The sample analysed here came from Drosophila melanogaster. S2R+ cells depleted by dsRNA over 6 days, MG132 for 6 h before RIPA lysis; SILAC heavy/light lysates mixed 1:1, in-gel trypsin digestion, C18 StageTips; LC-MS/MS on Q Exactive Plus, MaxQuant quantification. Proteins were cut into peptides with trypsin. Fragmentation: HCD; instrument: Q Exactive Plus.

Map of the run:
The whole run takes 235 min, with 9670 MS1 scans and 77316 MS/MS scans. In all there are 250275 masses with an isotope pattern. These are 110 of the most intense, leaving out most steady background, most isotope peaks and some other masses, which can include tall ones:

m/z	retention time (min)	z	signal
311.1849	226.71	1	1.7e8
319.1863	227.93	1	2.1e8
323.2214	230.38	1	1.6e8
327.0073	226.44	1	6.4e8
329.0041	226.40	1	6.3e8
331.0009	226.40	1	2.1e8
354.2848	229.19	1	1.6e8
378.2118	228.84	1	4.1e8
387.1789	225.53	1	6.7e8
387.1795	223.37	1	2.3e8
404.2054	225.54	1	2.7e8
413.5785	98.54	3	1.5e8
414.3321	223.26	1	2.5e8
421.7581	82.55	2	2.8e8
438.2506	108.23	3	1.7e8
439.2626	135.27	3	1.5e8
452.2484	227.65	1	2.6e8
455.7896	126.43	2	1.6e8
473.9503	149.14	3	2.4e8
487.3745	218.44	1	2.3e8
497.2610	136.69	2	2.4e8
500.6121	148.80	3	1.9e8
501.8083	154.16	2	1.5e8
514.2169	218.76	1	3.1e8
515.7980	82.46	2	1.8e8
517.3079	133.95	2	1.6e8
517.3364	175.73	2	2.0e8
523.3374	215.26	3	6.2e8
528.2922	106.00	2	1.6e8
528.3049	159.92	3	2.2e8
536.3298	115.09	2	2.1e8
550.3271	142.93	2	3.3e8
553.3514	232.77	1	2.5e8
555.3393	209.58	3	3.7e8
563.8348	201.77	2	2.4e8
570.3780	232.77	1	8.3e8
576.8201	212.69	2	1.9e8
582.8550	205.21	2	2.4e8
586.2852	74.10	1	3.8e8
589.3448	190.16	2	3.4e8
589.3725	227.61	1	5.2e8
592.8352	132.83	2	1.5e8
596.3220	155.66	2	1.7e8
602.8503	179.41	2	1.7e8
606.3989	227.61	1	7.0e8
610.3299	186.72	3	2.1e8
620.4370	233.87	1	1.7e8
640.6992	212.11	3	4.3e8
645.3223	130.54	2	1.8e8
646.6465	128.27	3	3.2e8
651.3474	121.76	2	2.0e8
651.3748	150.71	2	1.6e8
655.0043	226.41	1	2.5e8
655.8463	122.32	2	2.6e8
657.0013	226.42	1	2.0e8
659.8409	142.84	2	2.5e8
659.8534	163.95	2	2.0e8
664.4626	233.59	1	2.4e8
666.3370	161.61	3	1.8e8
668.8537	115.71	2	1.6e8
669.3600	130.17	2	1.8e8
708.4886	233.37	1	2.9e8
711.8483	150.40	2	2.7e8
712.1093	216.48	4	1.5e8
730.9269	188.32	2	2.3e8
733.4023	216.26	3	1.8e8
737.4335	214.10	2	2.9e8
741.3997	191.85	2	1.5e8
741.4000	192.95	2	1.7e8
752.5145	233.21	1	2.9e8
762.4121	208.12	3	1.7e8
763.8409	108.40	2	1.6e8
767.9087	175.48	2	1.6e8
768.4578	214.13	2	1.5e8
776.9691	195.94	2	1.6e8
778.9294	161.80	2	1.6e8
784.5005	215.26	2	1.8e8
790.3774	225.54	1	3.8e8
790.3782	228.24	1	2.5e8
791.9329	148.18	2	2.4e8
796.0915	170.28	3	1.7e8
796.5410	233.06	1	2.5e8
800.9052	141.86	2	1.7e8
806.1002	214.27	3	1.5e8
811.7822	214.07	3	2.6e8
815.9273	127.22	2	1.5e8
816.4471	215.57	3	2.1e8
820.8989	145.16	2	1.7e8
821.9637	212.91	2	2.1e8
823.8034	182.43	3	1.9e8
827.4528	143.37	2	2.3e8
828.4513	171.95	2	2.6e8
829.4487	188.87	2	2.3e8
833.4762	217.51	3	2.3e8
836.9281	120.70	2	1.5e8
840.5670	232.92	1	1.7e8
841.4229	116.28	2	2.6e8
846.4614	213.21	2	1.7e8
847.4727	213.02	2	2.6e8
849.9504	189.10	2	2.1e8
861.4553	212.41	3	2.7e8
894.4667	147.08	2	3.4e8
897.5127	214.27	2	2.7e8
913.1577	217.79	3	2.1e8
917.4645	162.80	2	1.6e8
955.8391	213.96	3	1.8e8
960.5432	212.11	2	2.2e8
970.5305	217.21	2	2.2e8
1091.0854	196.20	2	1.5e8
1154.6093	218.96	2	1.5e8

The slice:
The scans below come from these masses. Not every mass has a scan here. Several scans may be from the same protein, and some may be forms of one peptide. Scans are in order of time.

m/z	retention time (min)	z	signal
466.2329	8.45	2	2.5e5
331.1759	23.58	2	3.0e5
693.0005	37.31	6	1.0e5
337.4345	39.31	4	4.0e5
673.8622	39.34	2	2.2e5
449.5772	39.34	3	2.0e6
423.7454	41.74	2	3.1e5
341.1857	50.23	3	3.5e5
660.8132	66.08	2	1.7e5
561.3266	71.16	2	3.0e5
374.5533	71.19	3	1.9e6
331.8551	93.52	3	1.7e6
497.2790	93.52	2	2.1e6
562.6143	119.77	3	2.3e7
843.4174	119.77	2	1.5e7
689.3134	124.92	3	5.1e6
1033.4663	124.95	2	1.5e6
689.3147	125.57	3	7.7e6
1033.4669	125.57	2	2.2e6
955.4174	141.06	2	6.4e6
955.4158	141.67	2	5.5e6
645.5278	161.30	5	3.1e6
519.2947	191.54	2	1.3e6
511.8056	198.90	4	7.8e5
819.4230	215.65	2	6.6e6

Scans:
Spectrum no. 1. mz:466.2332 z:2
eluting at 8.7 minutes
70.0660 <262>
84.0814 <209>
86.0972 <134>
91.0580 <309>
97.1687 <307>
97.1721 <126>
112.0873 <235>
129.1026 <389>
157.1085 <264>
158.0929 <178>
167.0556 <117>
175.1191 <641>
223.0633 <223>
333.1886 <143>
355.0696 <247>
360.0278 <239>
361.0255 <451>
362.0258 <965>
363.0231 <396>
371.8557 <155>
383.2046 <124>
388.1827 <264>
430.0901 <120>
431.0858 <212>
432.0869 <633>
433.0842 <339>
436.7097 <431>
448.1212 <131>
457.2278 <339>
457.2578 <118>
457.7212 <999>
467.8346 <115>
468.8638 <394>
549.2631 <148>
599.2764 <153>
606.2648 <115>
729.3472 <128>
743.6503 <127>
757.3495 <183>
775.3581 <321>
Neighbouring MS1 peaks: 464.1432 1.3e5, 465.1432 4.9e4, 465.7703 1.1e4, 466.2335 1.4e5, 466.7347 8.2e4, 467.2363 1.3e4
Proposed peptide: RPESESAR
Estimated probability: 98%
Protein: Serrate RNA effector molecule homolog (Ars2, Q9V9K7)
Matched peaks: 70.0660 = immonium P; 112.0873 = immonium R-NH3; 157.1085 = y1-H2O; 158.0929 = y1-NH3; 175.1191 = y1; 333.1886 = y3; 383.2046 = b3; 388.1827 = y7++; 457.2278 = p-H2O++; 457.7212 = p-NH3++; 549.2631 = y5; 599.2764 = b5; 757.3495 = b7; 775.3581 = y7

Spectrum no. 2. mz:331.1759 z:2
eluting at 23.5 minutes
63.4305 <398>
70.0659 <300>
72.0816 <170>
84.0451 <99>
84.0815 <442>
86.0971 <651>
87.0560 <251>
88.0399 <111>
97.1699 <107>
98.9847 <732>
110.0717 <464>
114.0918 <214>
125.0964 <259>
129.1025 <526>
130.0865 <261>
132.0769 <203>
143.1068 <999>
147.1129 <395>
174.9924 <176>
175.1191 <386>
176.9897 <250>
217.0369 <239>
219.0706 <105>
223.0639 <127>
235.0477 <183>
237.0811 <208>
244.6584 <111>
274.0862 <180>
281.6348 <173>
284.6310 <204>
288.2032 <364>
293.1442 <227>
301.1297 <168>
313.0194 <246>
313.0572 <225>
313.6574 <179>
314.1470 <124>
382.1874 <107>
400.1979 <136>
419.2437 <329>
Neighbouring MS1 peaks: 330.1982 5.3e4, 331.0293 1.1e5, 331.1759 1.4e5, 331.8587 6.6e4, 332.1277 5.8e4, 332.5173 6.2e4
Proposed peptide: no peptide assigned

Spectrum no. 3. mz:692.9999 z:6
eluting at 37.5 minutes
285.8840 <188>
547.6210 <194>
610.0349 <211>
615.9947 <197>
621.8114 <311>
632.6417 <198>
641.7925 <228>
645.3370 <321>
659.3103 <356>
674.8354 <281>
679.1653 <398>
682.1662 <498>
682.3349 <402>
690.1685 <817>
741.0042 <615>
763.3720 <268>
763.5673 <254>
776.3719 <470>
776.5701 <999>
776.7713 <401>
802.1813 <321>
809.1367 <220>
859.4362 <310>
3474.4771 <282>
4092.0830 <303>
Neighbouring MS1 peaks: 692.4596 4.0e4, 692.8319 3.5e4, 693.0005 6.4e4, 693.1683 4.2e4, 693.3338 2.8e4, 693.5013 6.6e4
Proposed peptide: none found

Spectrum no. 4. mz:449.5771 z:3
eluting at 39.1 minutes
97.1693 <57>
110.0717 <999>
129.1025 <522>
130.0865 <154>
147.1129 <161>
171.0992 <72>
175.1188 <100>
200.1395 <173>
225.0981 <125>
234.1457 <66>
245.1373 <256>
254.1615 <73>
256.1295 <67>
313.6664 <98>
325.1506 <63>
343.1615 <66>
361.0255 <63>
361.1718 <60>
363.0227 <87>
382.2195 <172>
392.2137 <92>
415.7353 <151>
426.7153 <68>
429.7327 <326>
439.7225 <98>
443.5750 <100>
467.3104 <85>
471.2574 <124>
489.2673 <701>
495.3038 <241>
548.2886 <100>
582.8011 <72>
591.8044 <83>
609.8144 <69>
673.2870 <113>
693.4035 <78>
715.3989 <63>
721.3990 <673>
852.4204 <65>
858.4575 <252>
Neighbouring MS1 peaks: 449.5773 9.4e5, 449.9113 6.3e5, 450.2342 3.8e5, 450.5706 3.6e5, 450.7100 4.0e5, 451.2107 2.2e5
Proposed peptide: RPQLPEHPGTSK
Estimated probability: 99%
Protein: Serrate RNA effector molecule homolog (Ars2, Q9V9K7)
Matched peaks: 110.0717 = immonium H; 129.1025 = y1-H2O; 130.0865 = y1-NH3; 147.1129 = y1; 234.1457 = y2; 245.1373 = y5++; 254.1615 = b2; 256.1295 = PGT internal; 313.6664 = y6++; 343.1615 = PGTS internal; 382.2195 = b3; 392.2137 = y4; 426.7153 = y8++; 429.7327 = b7++; 443.5750 = p-H2O+++; 467.3104 = a4; 471.2574 = y5-H2O; 489.2673 = y5; 495.3038 = b4; 548.2886 = b10-H2O++; 591.8044 = b11-H2O++; 693.4035 = a6; 721.3990 = b6; 852.4204 = y8; 858.4575 = b7

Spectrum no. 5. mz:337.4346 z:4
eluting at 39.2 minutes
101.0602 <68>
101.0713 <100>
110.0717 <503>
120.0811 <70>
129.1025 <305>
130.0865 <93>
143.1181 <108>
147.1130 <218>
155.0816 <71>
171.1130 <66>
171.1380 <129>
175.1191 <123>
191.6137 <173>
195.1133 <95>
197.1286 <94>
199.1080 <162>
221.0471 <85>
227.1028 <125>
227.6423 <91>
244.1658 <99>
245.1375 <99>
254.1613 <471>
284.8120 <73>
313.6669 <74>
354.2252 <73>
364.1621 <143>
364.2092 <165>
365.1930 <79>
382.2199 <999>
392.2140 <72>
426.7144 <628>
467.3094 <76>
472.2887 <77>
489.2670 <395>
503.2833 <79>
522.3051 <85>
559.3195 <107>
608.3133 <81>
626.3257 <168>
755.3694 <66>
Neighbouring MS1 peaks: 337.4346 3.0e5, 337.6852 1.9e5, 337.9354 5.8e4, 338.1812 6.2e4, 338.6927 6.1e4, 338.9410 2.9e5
The same neutral mass as scan 4, in a different charge state and at about the same time. Shared peaks include that scan's b2, b3, y1, y4, y5, y5++, y6++ and y8++.
Proposed peptide: RPQLPEHPGTSK
Estimated probability: 99%
Protein: Serrate RNA effector molecule homolog (Ars2, Q9V9K7)
Matched peaks: 101.0713 = immonium Q; 110.0717 = immonium H; 129.1025 = y1-H2O; 130.0865 = y1-NH3; 147.1130 = y1; 155.0816 = PG internal; 191.6137 = b3++; 199.1080 = PE-CO internal; 227.1028 = PE internal; 245.1375 = y5++; 254.1613 = b2; 284.8120 = y8+++; 313.6669 = y6++; 354.2252 = a3; 364.1621 = PEH internal; 364.2092 = b3-H2O; 365.1930 = y10+++; 382.2199 = b3; 392.2140 = y4; 426.7144 = y8++; 489.2670 = y5; 608.3133 = y6-H2O; 626.3257 = y6; 755.3694 = y7

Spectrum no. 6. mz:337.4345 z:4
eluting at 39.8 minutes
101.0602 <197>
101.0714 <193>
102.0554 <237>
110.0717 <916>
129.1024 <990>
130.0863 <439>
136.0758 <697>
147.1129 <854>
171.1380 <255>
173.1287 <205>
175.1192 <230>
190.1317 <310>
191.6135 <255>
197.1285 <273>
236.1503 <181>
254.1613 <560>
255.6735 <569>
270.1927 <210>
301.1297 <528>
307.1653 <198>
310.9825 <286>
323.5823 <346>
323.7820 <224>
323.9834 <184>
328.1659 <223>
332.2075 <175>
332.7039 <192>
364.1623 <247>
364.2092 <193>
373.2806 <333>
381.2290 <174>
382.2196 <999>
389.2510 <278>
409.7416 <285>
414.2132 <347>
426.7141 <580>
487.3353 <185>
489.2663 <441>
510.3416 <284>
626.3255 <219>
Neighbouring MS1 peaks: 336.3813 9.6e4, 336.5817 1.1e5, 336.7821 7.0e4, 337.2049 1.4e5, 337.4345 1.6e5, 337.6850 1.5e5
The same precursor as scan 5. Recurring here: that scan's b2, b3, b3++, y1, y5, y6 and y8++.
Proposed peptide: RPQLPEHPGTSK
Estimated probability: 99%
Protein: Serrate RNA effector molecule homolog (Ars2, Q9V9K7)
Matched peaks: 101.0714 = immonium Q; 102.0554 = immonium E; 110.0717 = immonium H; 129.1024 = y1-H2O; 130.0863 = y1-NH3; 147.1129 = y1; 191.6135 = b3++; 236.1503 = b2-H2O; 254.1613 = b2; 364.1623 = PEH internal; 364.2092 = b3-H2O; 382.2196 = b3; 426.7141 = y8++; 489.2663 = y5; 626.3255 = y6

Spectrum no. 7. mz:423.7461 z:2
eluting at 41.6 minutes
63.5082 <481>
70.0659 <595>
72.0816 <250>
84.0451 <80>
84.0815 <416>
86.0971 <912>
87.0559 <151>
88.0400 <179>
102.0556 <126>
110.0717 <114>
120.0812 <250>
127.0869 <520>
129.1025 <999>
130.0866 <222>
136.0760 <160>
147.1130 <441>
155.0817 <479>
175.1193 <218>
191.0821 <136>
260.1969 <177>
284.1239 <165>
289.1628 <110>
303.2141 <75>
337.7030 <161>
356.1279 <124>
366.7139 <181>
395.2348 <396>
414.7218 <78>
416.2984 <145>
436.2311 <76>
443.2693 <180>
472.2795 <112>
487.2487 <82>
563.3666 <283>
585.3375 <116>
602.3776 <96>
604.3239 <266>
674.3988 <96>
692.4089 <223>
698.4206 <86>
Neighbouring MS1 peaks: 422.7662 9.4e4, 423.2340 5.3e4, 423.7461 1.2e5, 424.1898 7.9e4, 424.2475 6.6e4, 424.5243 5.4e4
Proposed peptide: GPEFIRK
Estimated probability: 98%
Protein: Serrate RNA effector molecule homolog (Ars2, Q9V9K7)
Matched peaks: 70.0659 = immonium P; 84.0451 = immonium E-H2O; 84.0815 = immonium K-NH3; 86.0971 = immonium L/I; 102.0556 = immonium E; 120.0812 = immonium F; 127.0869 = a2; 129.1025 = y1-H2O; 130.0866 = y1-NH3; 147.1130 = y1; 155.0817 = b2; 284.1239 = b3; 303.2141 = y2; 337.7030 = y5-H2O++; 395.2348 = y6++; 416.2984 = y3; 563.3666 = y4; 674.3988 = y5-H2O; 692.4089 = y5

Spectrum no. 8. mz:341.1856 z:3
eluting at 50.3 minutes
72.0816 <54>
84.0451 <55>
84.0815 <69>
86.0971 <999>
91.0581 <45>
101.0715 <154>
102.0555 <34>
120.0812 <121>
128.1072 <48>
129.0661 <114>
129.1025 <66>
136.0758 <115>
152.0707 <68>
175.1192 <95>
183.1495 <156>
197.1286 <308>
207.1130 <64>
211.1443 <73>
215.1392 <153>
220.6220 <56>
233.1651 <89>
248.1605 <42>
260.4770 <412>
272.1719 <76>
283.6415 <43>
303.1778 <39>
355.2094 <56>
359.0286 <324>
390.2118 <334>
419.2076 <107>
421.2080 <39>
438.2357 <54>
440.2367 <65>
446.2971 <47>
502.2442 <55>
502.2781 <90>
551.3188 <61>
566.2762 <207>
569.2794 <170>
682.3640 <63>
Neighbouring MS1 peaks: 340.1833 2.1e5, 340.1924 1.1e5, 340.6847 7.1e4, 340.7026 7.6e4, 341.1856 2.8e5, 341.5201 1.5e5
Proposed peptide: ELPLEHQR
Estimated probability: 99%
Protein: Serrate RNA effector molecule homolog (Ars2, Q9V9K7)
Matched peaks: 84.0451 = immonium E-H2O; 86.0971 = immonium L/I; 101.0715 = immonium Q; 102.0555 = a1; 175.1192 = y1; 215.1392 = a2; 220.6220 = y3++; 260.4770 = y6+++; 303.1778 = y2; 390.2118 = y6++; 438.2357 = y7-NH3++; 440.2367 = y3; 569.2794 = y4; 682.3640 = y5

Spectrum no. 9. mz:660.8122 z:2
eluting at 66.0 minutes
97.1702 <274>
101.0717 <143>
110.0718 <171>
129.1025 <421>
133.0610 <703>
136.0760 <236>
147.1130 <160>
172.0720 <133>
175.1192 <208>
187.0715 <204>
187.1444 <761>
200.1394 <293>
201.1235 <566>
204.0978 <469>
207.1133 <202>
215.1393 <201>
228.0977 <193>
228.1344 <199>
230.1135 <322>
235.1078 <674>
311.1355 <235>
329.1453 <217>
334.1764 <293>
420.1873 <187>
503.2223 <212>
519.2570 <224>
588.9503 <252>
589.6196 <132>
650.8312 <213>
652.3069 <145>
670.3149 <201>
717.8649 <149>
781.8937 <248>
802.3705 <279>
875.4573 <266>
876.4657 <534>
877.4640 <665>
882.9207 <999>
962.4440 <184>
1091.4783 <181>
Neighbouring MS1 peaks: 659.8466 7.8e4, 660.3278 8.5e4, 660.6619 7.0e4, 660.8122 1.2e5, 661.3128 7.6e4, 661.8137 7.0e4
Proposed peptide: none found

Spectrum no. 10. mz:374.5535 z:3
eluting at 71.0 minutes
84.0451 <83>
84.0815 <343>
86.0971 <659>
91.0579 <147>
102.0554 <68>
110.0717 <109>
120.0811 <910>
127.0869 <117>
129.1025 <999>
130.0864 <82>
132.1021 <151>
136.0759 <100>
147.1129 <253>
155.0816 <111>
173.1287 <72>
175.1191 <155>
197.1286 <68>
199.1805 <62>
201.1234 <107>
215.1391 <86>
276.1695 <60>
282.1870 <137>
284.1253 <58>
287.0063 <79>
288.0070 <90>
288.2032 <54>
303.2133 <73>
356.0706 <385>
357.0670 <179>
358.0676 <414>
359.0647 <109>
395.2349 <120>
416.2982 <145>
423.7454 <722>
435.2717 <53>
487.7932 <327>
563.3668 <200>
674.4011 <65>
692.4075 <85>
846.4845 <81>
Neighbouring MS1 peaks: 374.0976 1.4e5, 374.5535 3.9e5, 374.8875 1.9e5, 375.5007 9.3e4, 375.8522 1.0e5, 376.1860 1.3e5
Against scan 7, the neutral mass is about 275.16 Da heavier. Recurring here: scan 7's y1, y2, y3, y4, y5 and y6++.
Proposed peptide: FKGPEFIRK
Estimated probability: 99%
Protein: Serrate RNA effector molecule homolog (Ars2, Q9V9K7)
Matched peaks: 84.0451 = immonium E-H2O; 84.0815 = immonium K-NH3; 86.0971 = immonium L/I; 102.0554 = immonium E; 120.0811 = immonium F; 127.0869 = GP-CO internal; 129.1025 = y1-H2O; 130.0864 = y1-NH3; 147.1129 = y1; 155.0816 = GP internal; 276.1695 = b2; 282.1870 = y4++; 284.1253 = GPE internal; 303.2133 = y2; 395.2349 = y6++; 416.2982 = y3; 423.7454 = y7++; 487.7932 = y8++; 563.3668 = y4; 674.4011 = y5-H2O; 692.4075 = y5; 846.4845 = y7

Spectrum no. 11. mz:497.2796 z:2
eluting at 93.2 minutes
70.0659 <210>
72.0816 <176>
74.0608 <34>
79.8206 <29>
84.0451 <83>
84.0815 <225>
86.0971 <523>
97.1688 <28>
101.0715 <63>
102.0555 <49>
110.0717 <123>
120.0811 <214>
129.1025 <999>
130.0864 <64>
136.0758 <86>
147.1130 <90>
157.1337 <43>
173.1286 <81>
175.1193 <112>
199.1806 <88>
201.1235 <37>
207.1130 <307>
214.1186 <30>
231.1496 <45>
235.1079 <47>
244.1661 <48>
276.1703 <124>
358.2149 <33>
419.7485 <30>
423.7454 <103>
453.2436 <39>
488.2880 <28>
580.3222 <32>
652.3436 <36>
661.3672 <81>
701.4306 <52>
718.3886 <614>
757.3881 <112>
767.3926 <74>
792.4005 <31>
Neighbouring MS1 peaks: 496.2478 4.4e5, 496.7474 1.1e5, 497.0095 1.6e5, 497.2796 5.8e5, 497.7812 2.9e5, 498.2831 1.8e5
Relative to scan 10, this peptide measures about 128.09 Da lighter. Shared peaks include that scan's b2. Moved by the same mass, divided by the ion's charge: scan 10's y2 to 175.1193 (y1 here), y7 to 718.3886 (y6 here), y8++ to 423.7454 (y7++ here).
Proposed peptide: FKGPEFIR
Estimated probability: 95%
Protein: Serrate RNA effector molecule homolog (Ars2, Q9V9K7)
Matched peaks: 70.0659 = immonium P; 84.0451 = immonium E-H2O; 84.0815 = immonium K-NH3; 86.0971 = immonium L/I; 102.0555 = immonium E; 120.0811 = immonium F; 175.1193 = y1; 207.1130 = b4-NH3++; 276.1703 = b2; 423.7454 = y7++; 661.3672 = y5; 718.3886 = y6

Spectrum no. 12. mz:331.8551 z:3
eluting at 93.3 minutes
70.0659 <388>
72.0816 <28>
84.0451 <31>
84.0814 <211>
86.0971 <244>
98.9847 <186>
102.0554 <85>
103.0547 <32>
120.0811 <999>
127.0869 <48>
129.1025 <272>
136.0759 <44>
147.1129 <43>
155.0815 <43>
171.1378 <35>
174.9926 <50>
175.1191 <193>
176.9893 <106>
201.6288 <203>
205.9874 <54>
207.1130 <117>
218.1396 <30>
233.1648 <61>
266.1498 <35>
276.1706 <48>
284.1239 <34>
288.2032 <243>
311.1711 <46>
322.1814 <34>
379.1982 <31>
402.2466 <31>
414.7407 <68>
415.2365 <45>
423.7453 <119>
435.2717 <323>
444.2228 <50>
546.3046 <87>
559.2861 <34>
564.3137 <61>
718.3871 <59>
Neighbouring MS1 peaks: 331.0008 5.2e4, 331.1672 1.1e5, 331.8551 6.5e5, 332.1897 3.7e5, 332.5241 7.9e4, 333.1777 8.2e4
Same neutral mass as scan 11, at another charge and at about the same time. Recurring here: scan 11's b2, y1, y6 and y7++.
Proposed peptide: FKGPEFIR
Estimated probability: 99%
Protein: Serrate RNA effector molecule homolog (Ars2, Q9V9K7)
Matched peaks: 70.0659 = immonium P; 84.0451 = immonium E-H2O; 84.0814 = immonium K-NH3; 86.0971 = immonium L/I; 102.0554 = immonium E; 120.0811 = immonium F; 127.0869 = GP-CO internal; 155.0815 = GP internal; 175.1191 = y1; 207.1130 = b4-NH3++; 218.1396 = y3++; 276.1706 = b2; 284.1239 = GPE internal; 288.2032 = y2; 322.1814 = y5-H2O++; 414.7407 = y7-H2O++; 415.2365 = y7-NH3++; 423.7453 = y7++; 435.2717 = y3; 546.3046 = y4-H2O; 559.2861 = b5; 564.3137 = y4; 718.3871 = y6

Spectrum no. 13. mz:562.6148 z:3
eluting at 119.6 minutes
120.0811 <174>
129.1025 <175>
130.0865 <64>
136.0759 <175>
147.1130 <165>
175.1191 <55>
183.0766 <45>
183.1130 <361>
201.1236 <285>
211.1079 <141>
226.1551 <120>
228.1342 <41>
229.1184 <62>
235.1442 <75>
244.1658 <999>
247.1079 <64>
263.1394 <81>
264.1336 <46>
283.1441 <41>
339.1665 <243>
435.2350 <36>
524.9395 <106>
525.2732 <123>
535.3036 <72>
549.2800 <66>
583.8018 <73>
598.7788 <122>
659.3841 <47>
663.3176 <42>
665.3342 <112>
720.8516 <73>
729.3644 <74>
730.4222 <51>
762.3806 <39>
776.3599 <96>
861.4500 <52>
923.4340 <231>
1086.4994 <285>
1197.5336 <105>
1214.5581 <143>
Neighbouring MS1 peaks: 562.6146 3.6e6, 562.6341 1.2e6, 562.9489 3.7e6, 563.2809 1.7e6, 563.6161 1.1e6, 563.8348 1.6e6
Proposed peptide: EVQYFNNYLRDPK
Estimated probability: 90%
Protein: Serrate RNA effector molecule homolog (Ars2, Q9V9K7)
Matched peaks: 120.0811 = immonium F; 129.1025 = y1-H2O; 130.0865 = y1-NH3; 136.0759 = immonium Y; 147.1130 = y1; 201.1236 = a2; 211.1079 = b2-H2O; 226.1551 = y2-H2O; 228.1342 = VQ internal; 229.1184 = b2; 244.1658 = y2; 339.1665 = b3-H2O; 583.8018 = y9++; 665.3342 = y10++; 720.8516 = y11-NH3++; 729.3644 = y11++

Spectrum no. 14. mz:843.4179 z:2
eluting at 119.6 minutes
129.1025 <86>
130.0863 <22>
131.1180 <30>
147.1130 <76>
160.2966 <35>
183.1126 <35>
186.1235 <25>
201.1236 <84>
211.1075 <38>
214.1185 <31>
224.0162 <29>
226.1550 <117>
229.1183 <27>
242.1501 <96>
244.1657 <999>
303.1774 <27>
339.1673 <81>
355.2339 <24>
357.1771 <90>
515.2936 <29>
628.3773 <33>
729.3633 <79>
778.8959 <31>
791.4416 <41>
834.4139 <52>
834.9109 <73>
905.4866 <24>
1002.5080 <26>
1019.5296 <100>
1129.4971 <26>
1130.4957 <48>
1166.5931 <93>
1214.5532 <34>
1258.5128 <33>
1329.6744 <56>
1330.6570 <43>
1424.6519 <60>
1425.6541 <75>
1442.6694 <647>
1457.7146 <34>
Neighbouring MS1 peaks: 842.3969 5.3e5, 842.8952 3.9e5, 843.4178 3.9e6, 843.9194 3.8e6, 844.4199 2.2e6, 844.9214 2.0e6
Same neutral mass as scan 13, at another charge and at about the same time. The peaks in common include scan 13's b2, y1, y2 and y11++.
Proposed peptide: EVQYFNNYLRDPK
Estimated probability: 99%
Protein: Serrate RNA effector molecule homolog (Ars2, Q9V9K7)
Matched peaks: 129.1025 = y1-H2O; 130.0863 = y1-NH3; 147.1130 = y1; 201.1236 = a2; 211.1075 = b2-H2O; 226.1550 = y2-H2O; 229.1183 = b2; 244.1657 = y2; 339.1673 = b3-H2O; 357.1771 = b3; 515.2936 = y4; 628.3773 = y5; 729.3633 = y11++; 778.8959 = y12++; 791.4416 = y6; 834.4139 = p-H2O++; 834.9109 = p-NH3++; 905.4866 = y7; 1002.5080 = y8-NH3; 1019.5296 = y8; 1166.5931 = y9; 1424.6519 = b11-H2O; 1425.6541 = b11-NH3; 1442.6694 = b11; 1457.7146 = y11

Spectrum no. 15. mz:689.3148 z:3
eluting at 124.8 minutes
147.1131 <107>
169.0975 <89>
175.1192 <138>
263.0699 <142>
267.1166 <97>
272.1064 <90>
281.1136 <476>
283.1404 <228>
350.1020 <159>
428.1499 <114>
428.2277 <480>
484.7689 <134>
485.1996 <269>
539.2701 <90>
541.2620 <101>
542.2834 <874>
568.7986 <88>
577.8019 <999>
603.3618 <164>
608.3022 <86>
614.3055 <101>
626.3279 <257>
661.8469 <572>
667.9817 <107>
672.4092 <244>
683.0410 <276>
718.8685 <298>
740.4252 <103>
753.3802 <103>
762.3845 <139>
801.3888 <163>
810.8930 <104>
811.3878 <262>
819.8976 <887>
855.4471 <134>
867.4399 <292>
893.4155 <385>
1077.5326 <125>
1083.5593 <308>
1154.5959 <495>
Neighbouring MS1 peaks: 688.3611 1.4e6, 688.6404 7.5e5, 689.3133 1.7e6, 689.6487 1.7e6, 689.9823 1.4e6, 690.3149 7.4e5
Proposed peptide: RLIGYHDLDAPANSDM[+15.9949]FD
Estimated probability: 99%
Protein: Serrate RNA effector molecule homolog (Ars2, Q9V9K7)
Matched peaks: 169.0975 = AP internal; 263.0699 = DM[+15.9949] internal; 281.1136 = y2; 283.1404 = PAN internal; 350.1020 = SDM[+15.9949] internal; 428.1499 = y3; 428.2277 = b7++; 484.7689 = b8++; 485.1996 = PANSD internal; 542.2834 = b9++; 568.7986 = b10-H2O++; 577.8019 = b10++; 603.3618 = b5; 626.3279 = b11++; 661.8469 = b12++; 667.9817 = p-CH4SO+++; 718.8685 = b13++; 740.4252 = b6; 753.3802 = b14-H2O++; 762.3845 = b14++; 810.8930 = b15-H2O++; 811.3878 = b15-NH3++; 819.8976 = b15++; 855.4471 = b7; 893.4155 = b16++; 1083.5593 = b9; 1154.5959 = b10

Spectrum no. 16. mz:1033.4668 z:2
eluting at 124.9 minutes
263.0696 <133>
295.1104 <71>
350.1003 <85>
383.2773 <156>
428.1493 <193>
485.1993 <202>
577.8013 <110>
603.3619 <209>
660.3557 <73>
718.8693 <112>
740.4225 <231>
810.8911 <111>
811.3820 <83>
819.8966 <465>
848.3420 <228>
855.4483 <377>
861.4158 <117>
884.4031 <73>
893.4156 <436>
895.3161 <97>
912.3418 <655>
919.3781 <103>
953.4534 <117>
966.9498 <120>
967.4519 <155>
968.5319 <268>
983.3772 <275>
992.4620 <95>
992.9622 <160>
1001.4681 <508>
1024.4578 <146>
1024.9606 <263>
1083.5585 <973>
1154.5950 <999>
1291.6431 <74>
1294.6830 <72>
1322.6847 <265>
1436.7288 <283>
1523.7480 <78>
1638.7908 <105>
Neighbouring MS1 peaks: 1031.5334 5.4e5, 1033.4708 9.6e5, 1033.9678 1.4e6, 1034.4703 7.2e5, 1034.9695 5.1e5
Same neutral mass as scan 15, in a different charge state and at about the same time. Recurring here: that scan's b7, b9, b10, b10++, b13++, b15++, b16++ and y3.
Proposed peptide: RLIGYHDLDAPANSDM[+15.9949]FD
Estimated probability: 99%
Protein: Serrate RNA effector molecule homolog (Ars2, Q9V9K7)
Matched peaks: 263.0696 = DM[+15.9949] internal; 295.1104 = M[+15.9949]F internal; 350.1003 = SDM[+15.9949] internal; 383.2773 = b3; 428.1493 = y3; 485.1993 = PANSD internal; 577.8013 = b10++; 603.3619 = b5; 718.8693 = b13++; 740.4225 = b6; 810.8911 = b15-H2O++; 811.3820 = b15-NH3++; 819.8966 = b15++; 848.3420 = y8-CH4SO; 855.4483 = b7; 884.4031 = b16-H2O++; 893.4156 = b16++; 895.3161 = y8-NH3; 912.3418 = y8; 919.3781 = y9-CH4SO; 966.9498 = b17++; 967.4519 = b17++ isotope; 968.5319 = b8; 983.3772 = y9; 1001.4681 = p-CH4SO++; 1024.4578 = p-H2O++; 1024.9606 = p-NH3++; 1083.5585 = b9; 1154.5950 = b10; 1294.6830 = a12; 1322.6847 = b12; 1436.7288 = b13; 1523.7480 = b14; 1638.7908 = b15

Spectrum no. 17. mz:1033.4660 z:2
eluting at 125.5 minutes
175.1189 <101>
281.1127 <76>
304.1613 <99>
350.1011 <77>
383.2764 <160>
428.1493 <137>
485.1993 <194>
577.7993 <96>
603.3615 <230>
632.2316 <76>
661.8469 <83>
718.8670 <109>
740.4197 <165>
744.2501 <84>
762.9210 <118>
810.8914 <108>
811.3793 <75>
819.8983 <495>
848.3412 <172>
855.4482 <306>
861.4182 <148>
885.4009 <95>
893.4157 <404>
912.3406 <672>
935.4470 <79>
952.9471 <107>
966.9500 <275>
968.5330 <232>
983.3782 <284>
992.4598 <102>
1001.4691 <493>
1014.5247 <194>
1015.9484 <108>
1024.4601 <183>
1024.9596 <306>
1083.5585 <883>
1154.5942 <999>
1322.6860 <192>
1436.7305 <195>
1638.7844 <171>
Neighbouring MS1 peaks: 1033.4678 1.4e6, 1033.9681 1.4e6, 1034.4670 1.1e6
The same precursor as scan 16. The peaks in common include scan 16's b13++, b15, b15++, b16++, b17++, y3, y8 and y9.
Proposed peptide: RLIGYHDLDAPANSDM[+15.9949]FD
Estimated probability: 99%
Protein: Serrate RNA effector molecule homolog (Ars2, Q9V9K7)
Matched peaks: 281.1127 = y2; 350.1011 = SDM[+15.9949] internal; 383.2764 = b3; 428.1493 = y3; 485.1993 = PANSD internal; 577.7993 = b10++; 603.3615 = b5; 632.2316 = PANSDM[+15.9949] internal; 661.8469 = b12++; 718.8670 = b13++; 740.4197 = b6; 744.2501 = y6; 810.8914 = b15-H2O++; 811.3793 = b15-NH3++; 819.8983 = b15++; 848.3412 = y8-CH4SO; 855.4482 = b7; 893.4157 = b16++; 912.3406 = y8; 966.9500 = b17++; 968.5330 = b8; 983.3782 = y9; 1001.4691 = p-CH4SO++; 1024.4601 = p-H2O++; 1024.9596 = p-NH3++; 1083.5585 = b9; 1154.5942 = b10; 1322.6860 = b12; 1436.7305 = b13; 1638.7844 = b15

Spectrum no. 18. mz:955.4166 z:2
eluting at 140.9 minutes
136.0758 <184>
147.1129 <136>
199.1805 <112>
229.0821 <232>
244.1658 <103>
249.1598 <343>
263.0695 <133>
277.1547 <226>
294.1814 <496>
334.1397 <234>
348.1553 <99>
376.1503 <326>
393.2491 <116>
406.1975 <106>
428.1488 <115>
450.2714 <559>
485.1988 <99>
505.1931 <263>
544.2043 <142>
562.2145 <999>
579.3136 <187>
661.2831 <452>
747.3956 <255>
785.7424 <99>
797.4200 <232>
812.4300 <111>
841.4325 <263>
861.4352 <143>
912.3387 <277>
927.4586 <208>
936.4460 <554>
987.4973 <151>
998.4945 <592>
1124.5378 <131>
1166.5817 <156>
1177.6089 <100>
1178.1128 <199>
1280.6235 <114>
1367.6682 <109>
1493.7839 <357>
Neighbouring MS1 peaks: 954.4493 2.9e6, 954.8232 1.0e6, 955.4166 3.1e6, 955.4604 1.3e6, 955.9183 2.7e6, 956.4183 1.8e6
Relative to scan 17, this peptide measures about 156.10 Da lighter. The peaks in common include that scan's y3 and y8. Moved by the same mass: that scan's b8 to 812.4300 (b7 here), b9 to 927.4586 (b8 here), b10 to 998.4945 (b9 here), b12 to 1166.5817 (b11 here), b13 to 1280.6235 (b12 here).
Proposed peptide: LIGYHDLDAPANSDM[+15.9949]FD
Estimated probability: 90%
Protein: Serrate RNA effector molecule homolog (Ars2, Q9V9K7)
Matched peaks: 136.0758 = immonium Y; 199.1805 = a2; 428.1488 = y3; 485.1988 = PANSD internal; 812.4300 = b7; 912.3387 = y8; 927.4586 = b8; 998.4945 = b9; 1166.5817 = b11; 1280.6235 = b12; 1367.6682 = b13

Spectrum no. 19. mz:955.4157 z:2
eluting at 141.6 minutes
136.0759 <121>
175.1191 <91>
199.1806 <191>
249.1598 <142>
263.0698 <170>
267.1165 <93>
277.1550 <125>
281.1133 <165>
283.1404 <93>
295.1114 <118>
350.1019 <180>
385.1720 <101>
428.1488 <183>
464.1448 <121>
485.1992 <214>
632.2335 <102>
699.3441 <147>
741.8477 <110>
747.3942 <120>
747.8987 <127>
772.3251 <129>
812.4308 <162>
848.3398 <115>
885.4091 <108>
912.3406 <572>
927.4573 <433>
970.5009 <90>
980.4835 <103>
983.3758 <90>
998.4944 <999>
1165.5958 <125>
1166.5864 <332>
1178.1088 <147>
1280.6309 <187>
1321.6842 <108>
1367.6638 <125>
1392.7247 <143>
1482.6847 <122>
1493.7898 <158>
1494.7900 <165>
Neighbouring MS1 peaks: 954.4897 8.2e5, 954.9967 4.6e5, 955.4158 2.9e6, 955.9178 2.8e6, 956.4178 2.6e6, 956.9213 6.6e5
The same precursor as scan 18. Recurring here: scan 18's b7, b8, b9, b11, b12, b13, y3 and y8.
Proposed peptide: LIGYHDLDAPANSDM[+15.9949]FD
Estimated probability: 99%
Protein: Serrate RNA effector molecule homolog (Ars2, Q9V9K7)
Matched peaks: 136.0759 = immonium Y; 199.1806 = a2; 263.0698 = DM[+15.9949] internal; 267.1165 = M[+15.9949]F-CO internal; 281.1133 = y2; 283.1404 = PAN internal; 295.1114 = M[+15.9949]F internal; 350.1019 = SDM[+15.9949] internal; 428.1488 = y3; 464.1448 = NSDM[+15.9949] internal; 485.1992 = PANSD internal; 632.2335 = PANSDM[+15.9949] internal; 699.3441 = b6; 741.8477 = b14++; 812.4308 = b7; 848.3398 = y8-CH4SO; 912.3406 = y8; 927.4573 = b8; 970.5009 = a9; 980.4835 = b9-H2O; 983.3758 = y9; 998.4944 = b9; 1166.5864 = b11; 1280.6309 = b12; 1367.6638 = b13; 1482.6847 = b14

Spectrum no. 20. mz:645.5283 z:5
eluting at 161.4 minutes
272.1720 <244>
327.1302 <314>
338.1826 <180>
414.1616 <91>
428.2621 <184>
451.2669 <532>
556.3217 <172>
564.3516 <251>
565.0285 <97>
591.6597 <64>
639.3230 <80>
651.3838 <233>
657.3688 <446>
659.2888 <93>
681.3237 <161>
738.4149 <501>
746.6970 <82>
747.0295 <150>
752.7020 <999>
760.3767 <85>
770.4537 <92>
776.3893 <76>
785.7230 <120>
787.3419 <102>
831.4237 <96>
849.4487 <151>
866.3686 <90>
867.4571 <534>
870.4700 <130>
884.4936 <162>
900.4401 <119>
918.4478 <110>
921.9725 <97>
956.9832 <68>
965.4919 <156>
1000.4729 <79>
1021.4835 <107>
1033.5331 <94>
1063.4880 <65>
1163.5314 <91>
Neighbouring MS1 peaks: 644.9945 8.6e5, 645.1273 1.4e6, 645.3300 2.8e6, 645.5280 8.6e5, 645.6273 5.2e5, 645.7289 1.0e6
Proposed peptide: none found

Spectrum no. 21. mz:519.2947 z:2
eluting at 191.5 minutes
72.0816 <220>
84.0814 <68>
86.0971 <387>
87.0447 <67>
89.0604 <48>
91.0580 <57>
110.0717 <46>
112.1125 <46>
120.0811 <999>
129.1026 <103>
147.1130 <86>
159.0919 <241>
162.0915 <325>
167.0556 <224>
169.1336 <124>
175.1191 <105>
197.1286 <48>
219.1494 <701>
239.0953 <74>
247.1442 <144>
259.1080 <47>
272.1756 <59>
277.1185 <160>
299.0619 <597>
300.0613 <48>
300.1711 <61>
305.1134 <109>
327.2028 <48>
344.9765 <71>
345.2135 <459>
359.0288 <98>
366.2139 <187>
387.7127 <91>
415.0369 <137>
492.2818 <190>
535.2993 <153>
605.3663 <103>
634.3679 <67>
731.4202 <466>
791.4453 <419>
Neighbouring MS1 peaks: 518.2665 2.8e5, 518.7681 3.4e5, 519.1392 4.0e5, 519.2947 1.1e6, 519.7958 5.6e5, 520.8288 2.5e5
Proposed peptide: FVWLFPTK
Estimated probability: 99%
Protein: RNA-directed DNA polymerase (Q961S4)
Matched peaks: 72.0816 = immonium V; 84.0814 = immonium K-NH3; 86.0971 = immonium L/I; 120.0811 = immonium F; 129.1026 = y1-H2O; 147.1130 = y1; 159.0919 = immonium W; 219.1494 = a2; 247.1442 = b2; 272.1756 = WL-CO internal; 300.1711 = WL internal; 327.2028 = y3-H2O; 345.2135 = y3; 387.7127 = y6-NH3++; 492.2818 = y4; 605.3663 = y5; 791.4453 = y6

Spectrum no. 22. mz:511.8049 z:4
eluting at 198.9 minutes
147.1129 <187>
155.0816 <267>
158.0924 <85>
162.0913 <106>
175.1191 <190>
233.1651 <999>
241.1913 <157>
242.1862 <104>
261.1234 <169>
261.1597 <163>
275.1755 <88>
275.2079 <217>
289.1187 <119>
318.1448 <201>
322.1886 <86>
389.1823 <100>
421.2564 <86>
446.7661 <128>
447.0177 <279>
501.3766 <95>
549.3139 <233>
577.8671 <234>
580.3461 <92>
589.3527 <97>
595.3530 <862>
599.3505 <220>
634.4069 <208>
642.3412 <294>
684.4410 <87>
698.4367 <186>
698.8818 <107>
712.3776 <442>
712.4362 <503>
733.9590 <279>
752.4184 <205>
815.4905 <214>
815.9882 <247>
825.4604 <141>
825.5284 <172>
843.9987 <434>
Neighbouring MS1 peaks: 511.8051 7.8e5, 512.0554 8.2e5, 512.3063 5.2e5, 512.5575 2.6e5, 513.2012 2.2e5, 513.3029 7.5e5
Proposed peptide: FIPGYAQIARPLTDLLKK
Estimated probability: 99%
Protein: RNA-directed DNA polymerase (Q961S4)
Matched peaks: 147.1129 = y1; 155.0816 = PG internal; 233.1651 = a2; 242.1862 = LK internal; 261.1597 = b2; 275.2079 = y2; 318.1448 = PGY internal; 389.1823 = PGYA internal; 446.7661 = y16++++; 501.3766 = y4; 577.8671 = y10++; 595.3530 = y16+++; 634.4069 = y11++; 698.4367 = y12++; 733.9590 = y13++; 815.4905 = y14++; 815.9882 = y14++ isotope; 843.9987 = y15++

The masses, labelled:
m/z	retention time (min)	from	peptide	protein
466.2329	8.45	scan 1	RPESESAR	Ars2
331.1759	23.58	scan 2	no label	-
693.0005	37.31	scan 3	no label	-
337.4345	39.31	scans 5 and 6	RPQLPEHPGTSK	Ars2
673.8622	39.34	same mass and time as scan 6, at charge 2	RPQLPEHPGTSK	Ars2
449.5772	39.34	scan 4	RPQLPEHPGTSK	Ars2
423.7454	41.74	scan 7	GPEFIRK	Ars2
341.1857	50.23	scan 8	ELPLEHQR	Ars2
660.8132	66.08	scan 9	no label	-
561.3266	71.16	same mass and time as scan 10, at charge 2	FKGPEFIRK	Ars2
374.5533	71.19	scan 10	FKGPEFIRK	Ars2
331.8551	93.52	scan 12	FKGPEFIR	Ars2
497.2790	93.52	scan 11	FKGPEFIR	Ars2
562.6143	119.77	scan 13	EVQYFNNYLRDPK	Ars2
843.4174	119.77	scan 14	EVQYFNNYLRDPK	Ars2
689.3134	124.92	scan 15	RLIGYHDLDAPANSDM[+15.9949]FD	Ars2
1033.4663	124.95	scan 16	RLIGYHDLDAPANSDM[+15.9949]FD	Ars2
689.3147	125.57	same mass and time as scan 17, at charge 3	RLIGYHDLDAPANSDM[+15.9949]FD	Ars2
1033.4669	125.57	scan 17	RLIGYHDLDAPANSDM[+15.9949]FD	Ars2
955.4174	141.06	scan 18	LIGYHDLDAPANSDM[+15.9949]FD	Ars2
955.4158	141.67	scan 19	LIGYHDLDAPANSDM[+15.9949]FD	Ars2
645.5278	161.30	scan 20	no label	-
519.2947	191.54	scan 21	FVWLFPTK	RNA-directed DNA polymerase (Q961S4)
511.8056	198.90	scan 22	FIPGYAQIARPLTDLLKK	RNA-directed DNA polymerase (Q961S4)
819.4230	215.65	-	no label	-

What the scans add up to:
- Scans 1, 4, 5, 6, 7, 8, 10, 11, 12, 13, 14, 15, 16, 17, 18 and 19: 9 peptides of Serrate RNA effector molecule homolog (Ars2, Q9V9K7). These scans cover residues 821-829, 845-877 and 918-943 of its 943 residues.
- Scans 21 and 22: 2 peptides of RNA-directed DNA polymerase (Q961S4). These scans cover residues 426-443 and 762-769 of its 1026 residues.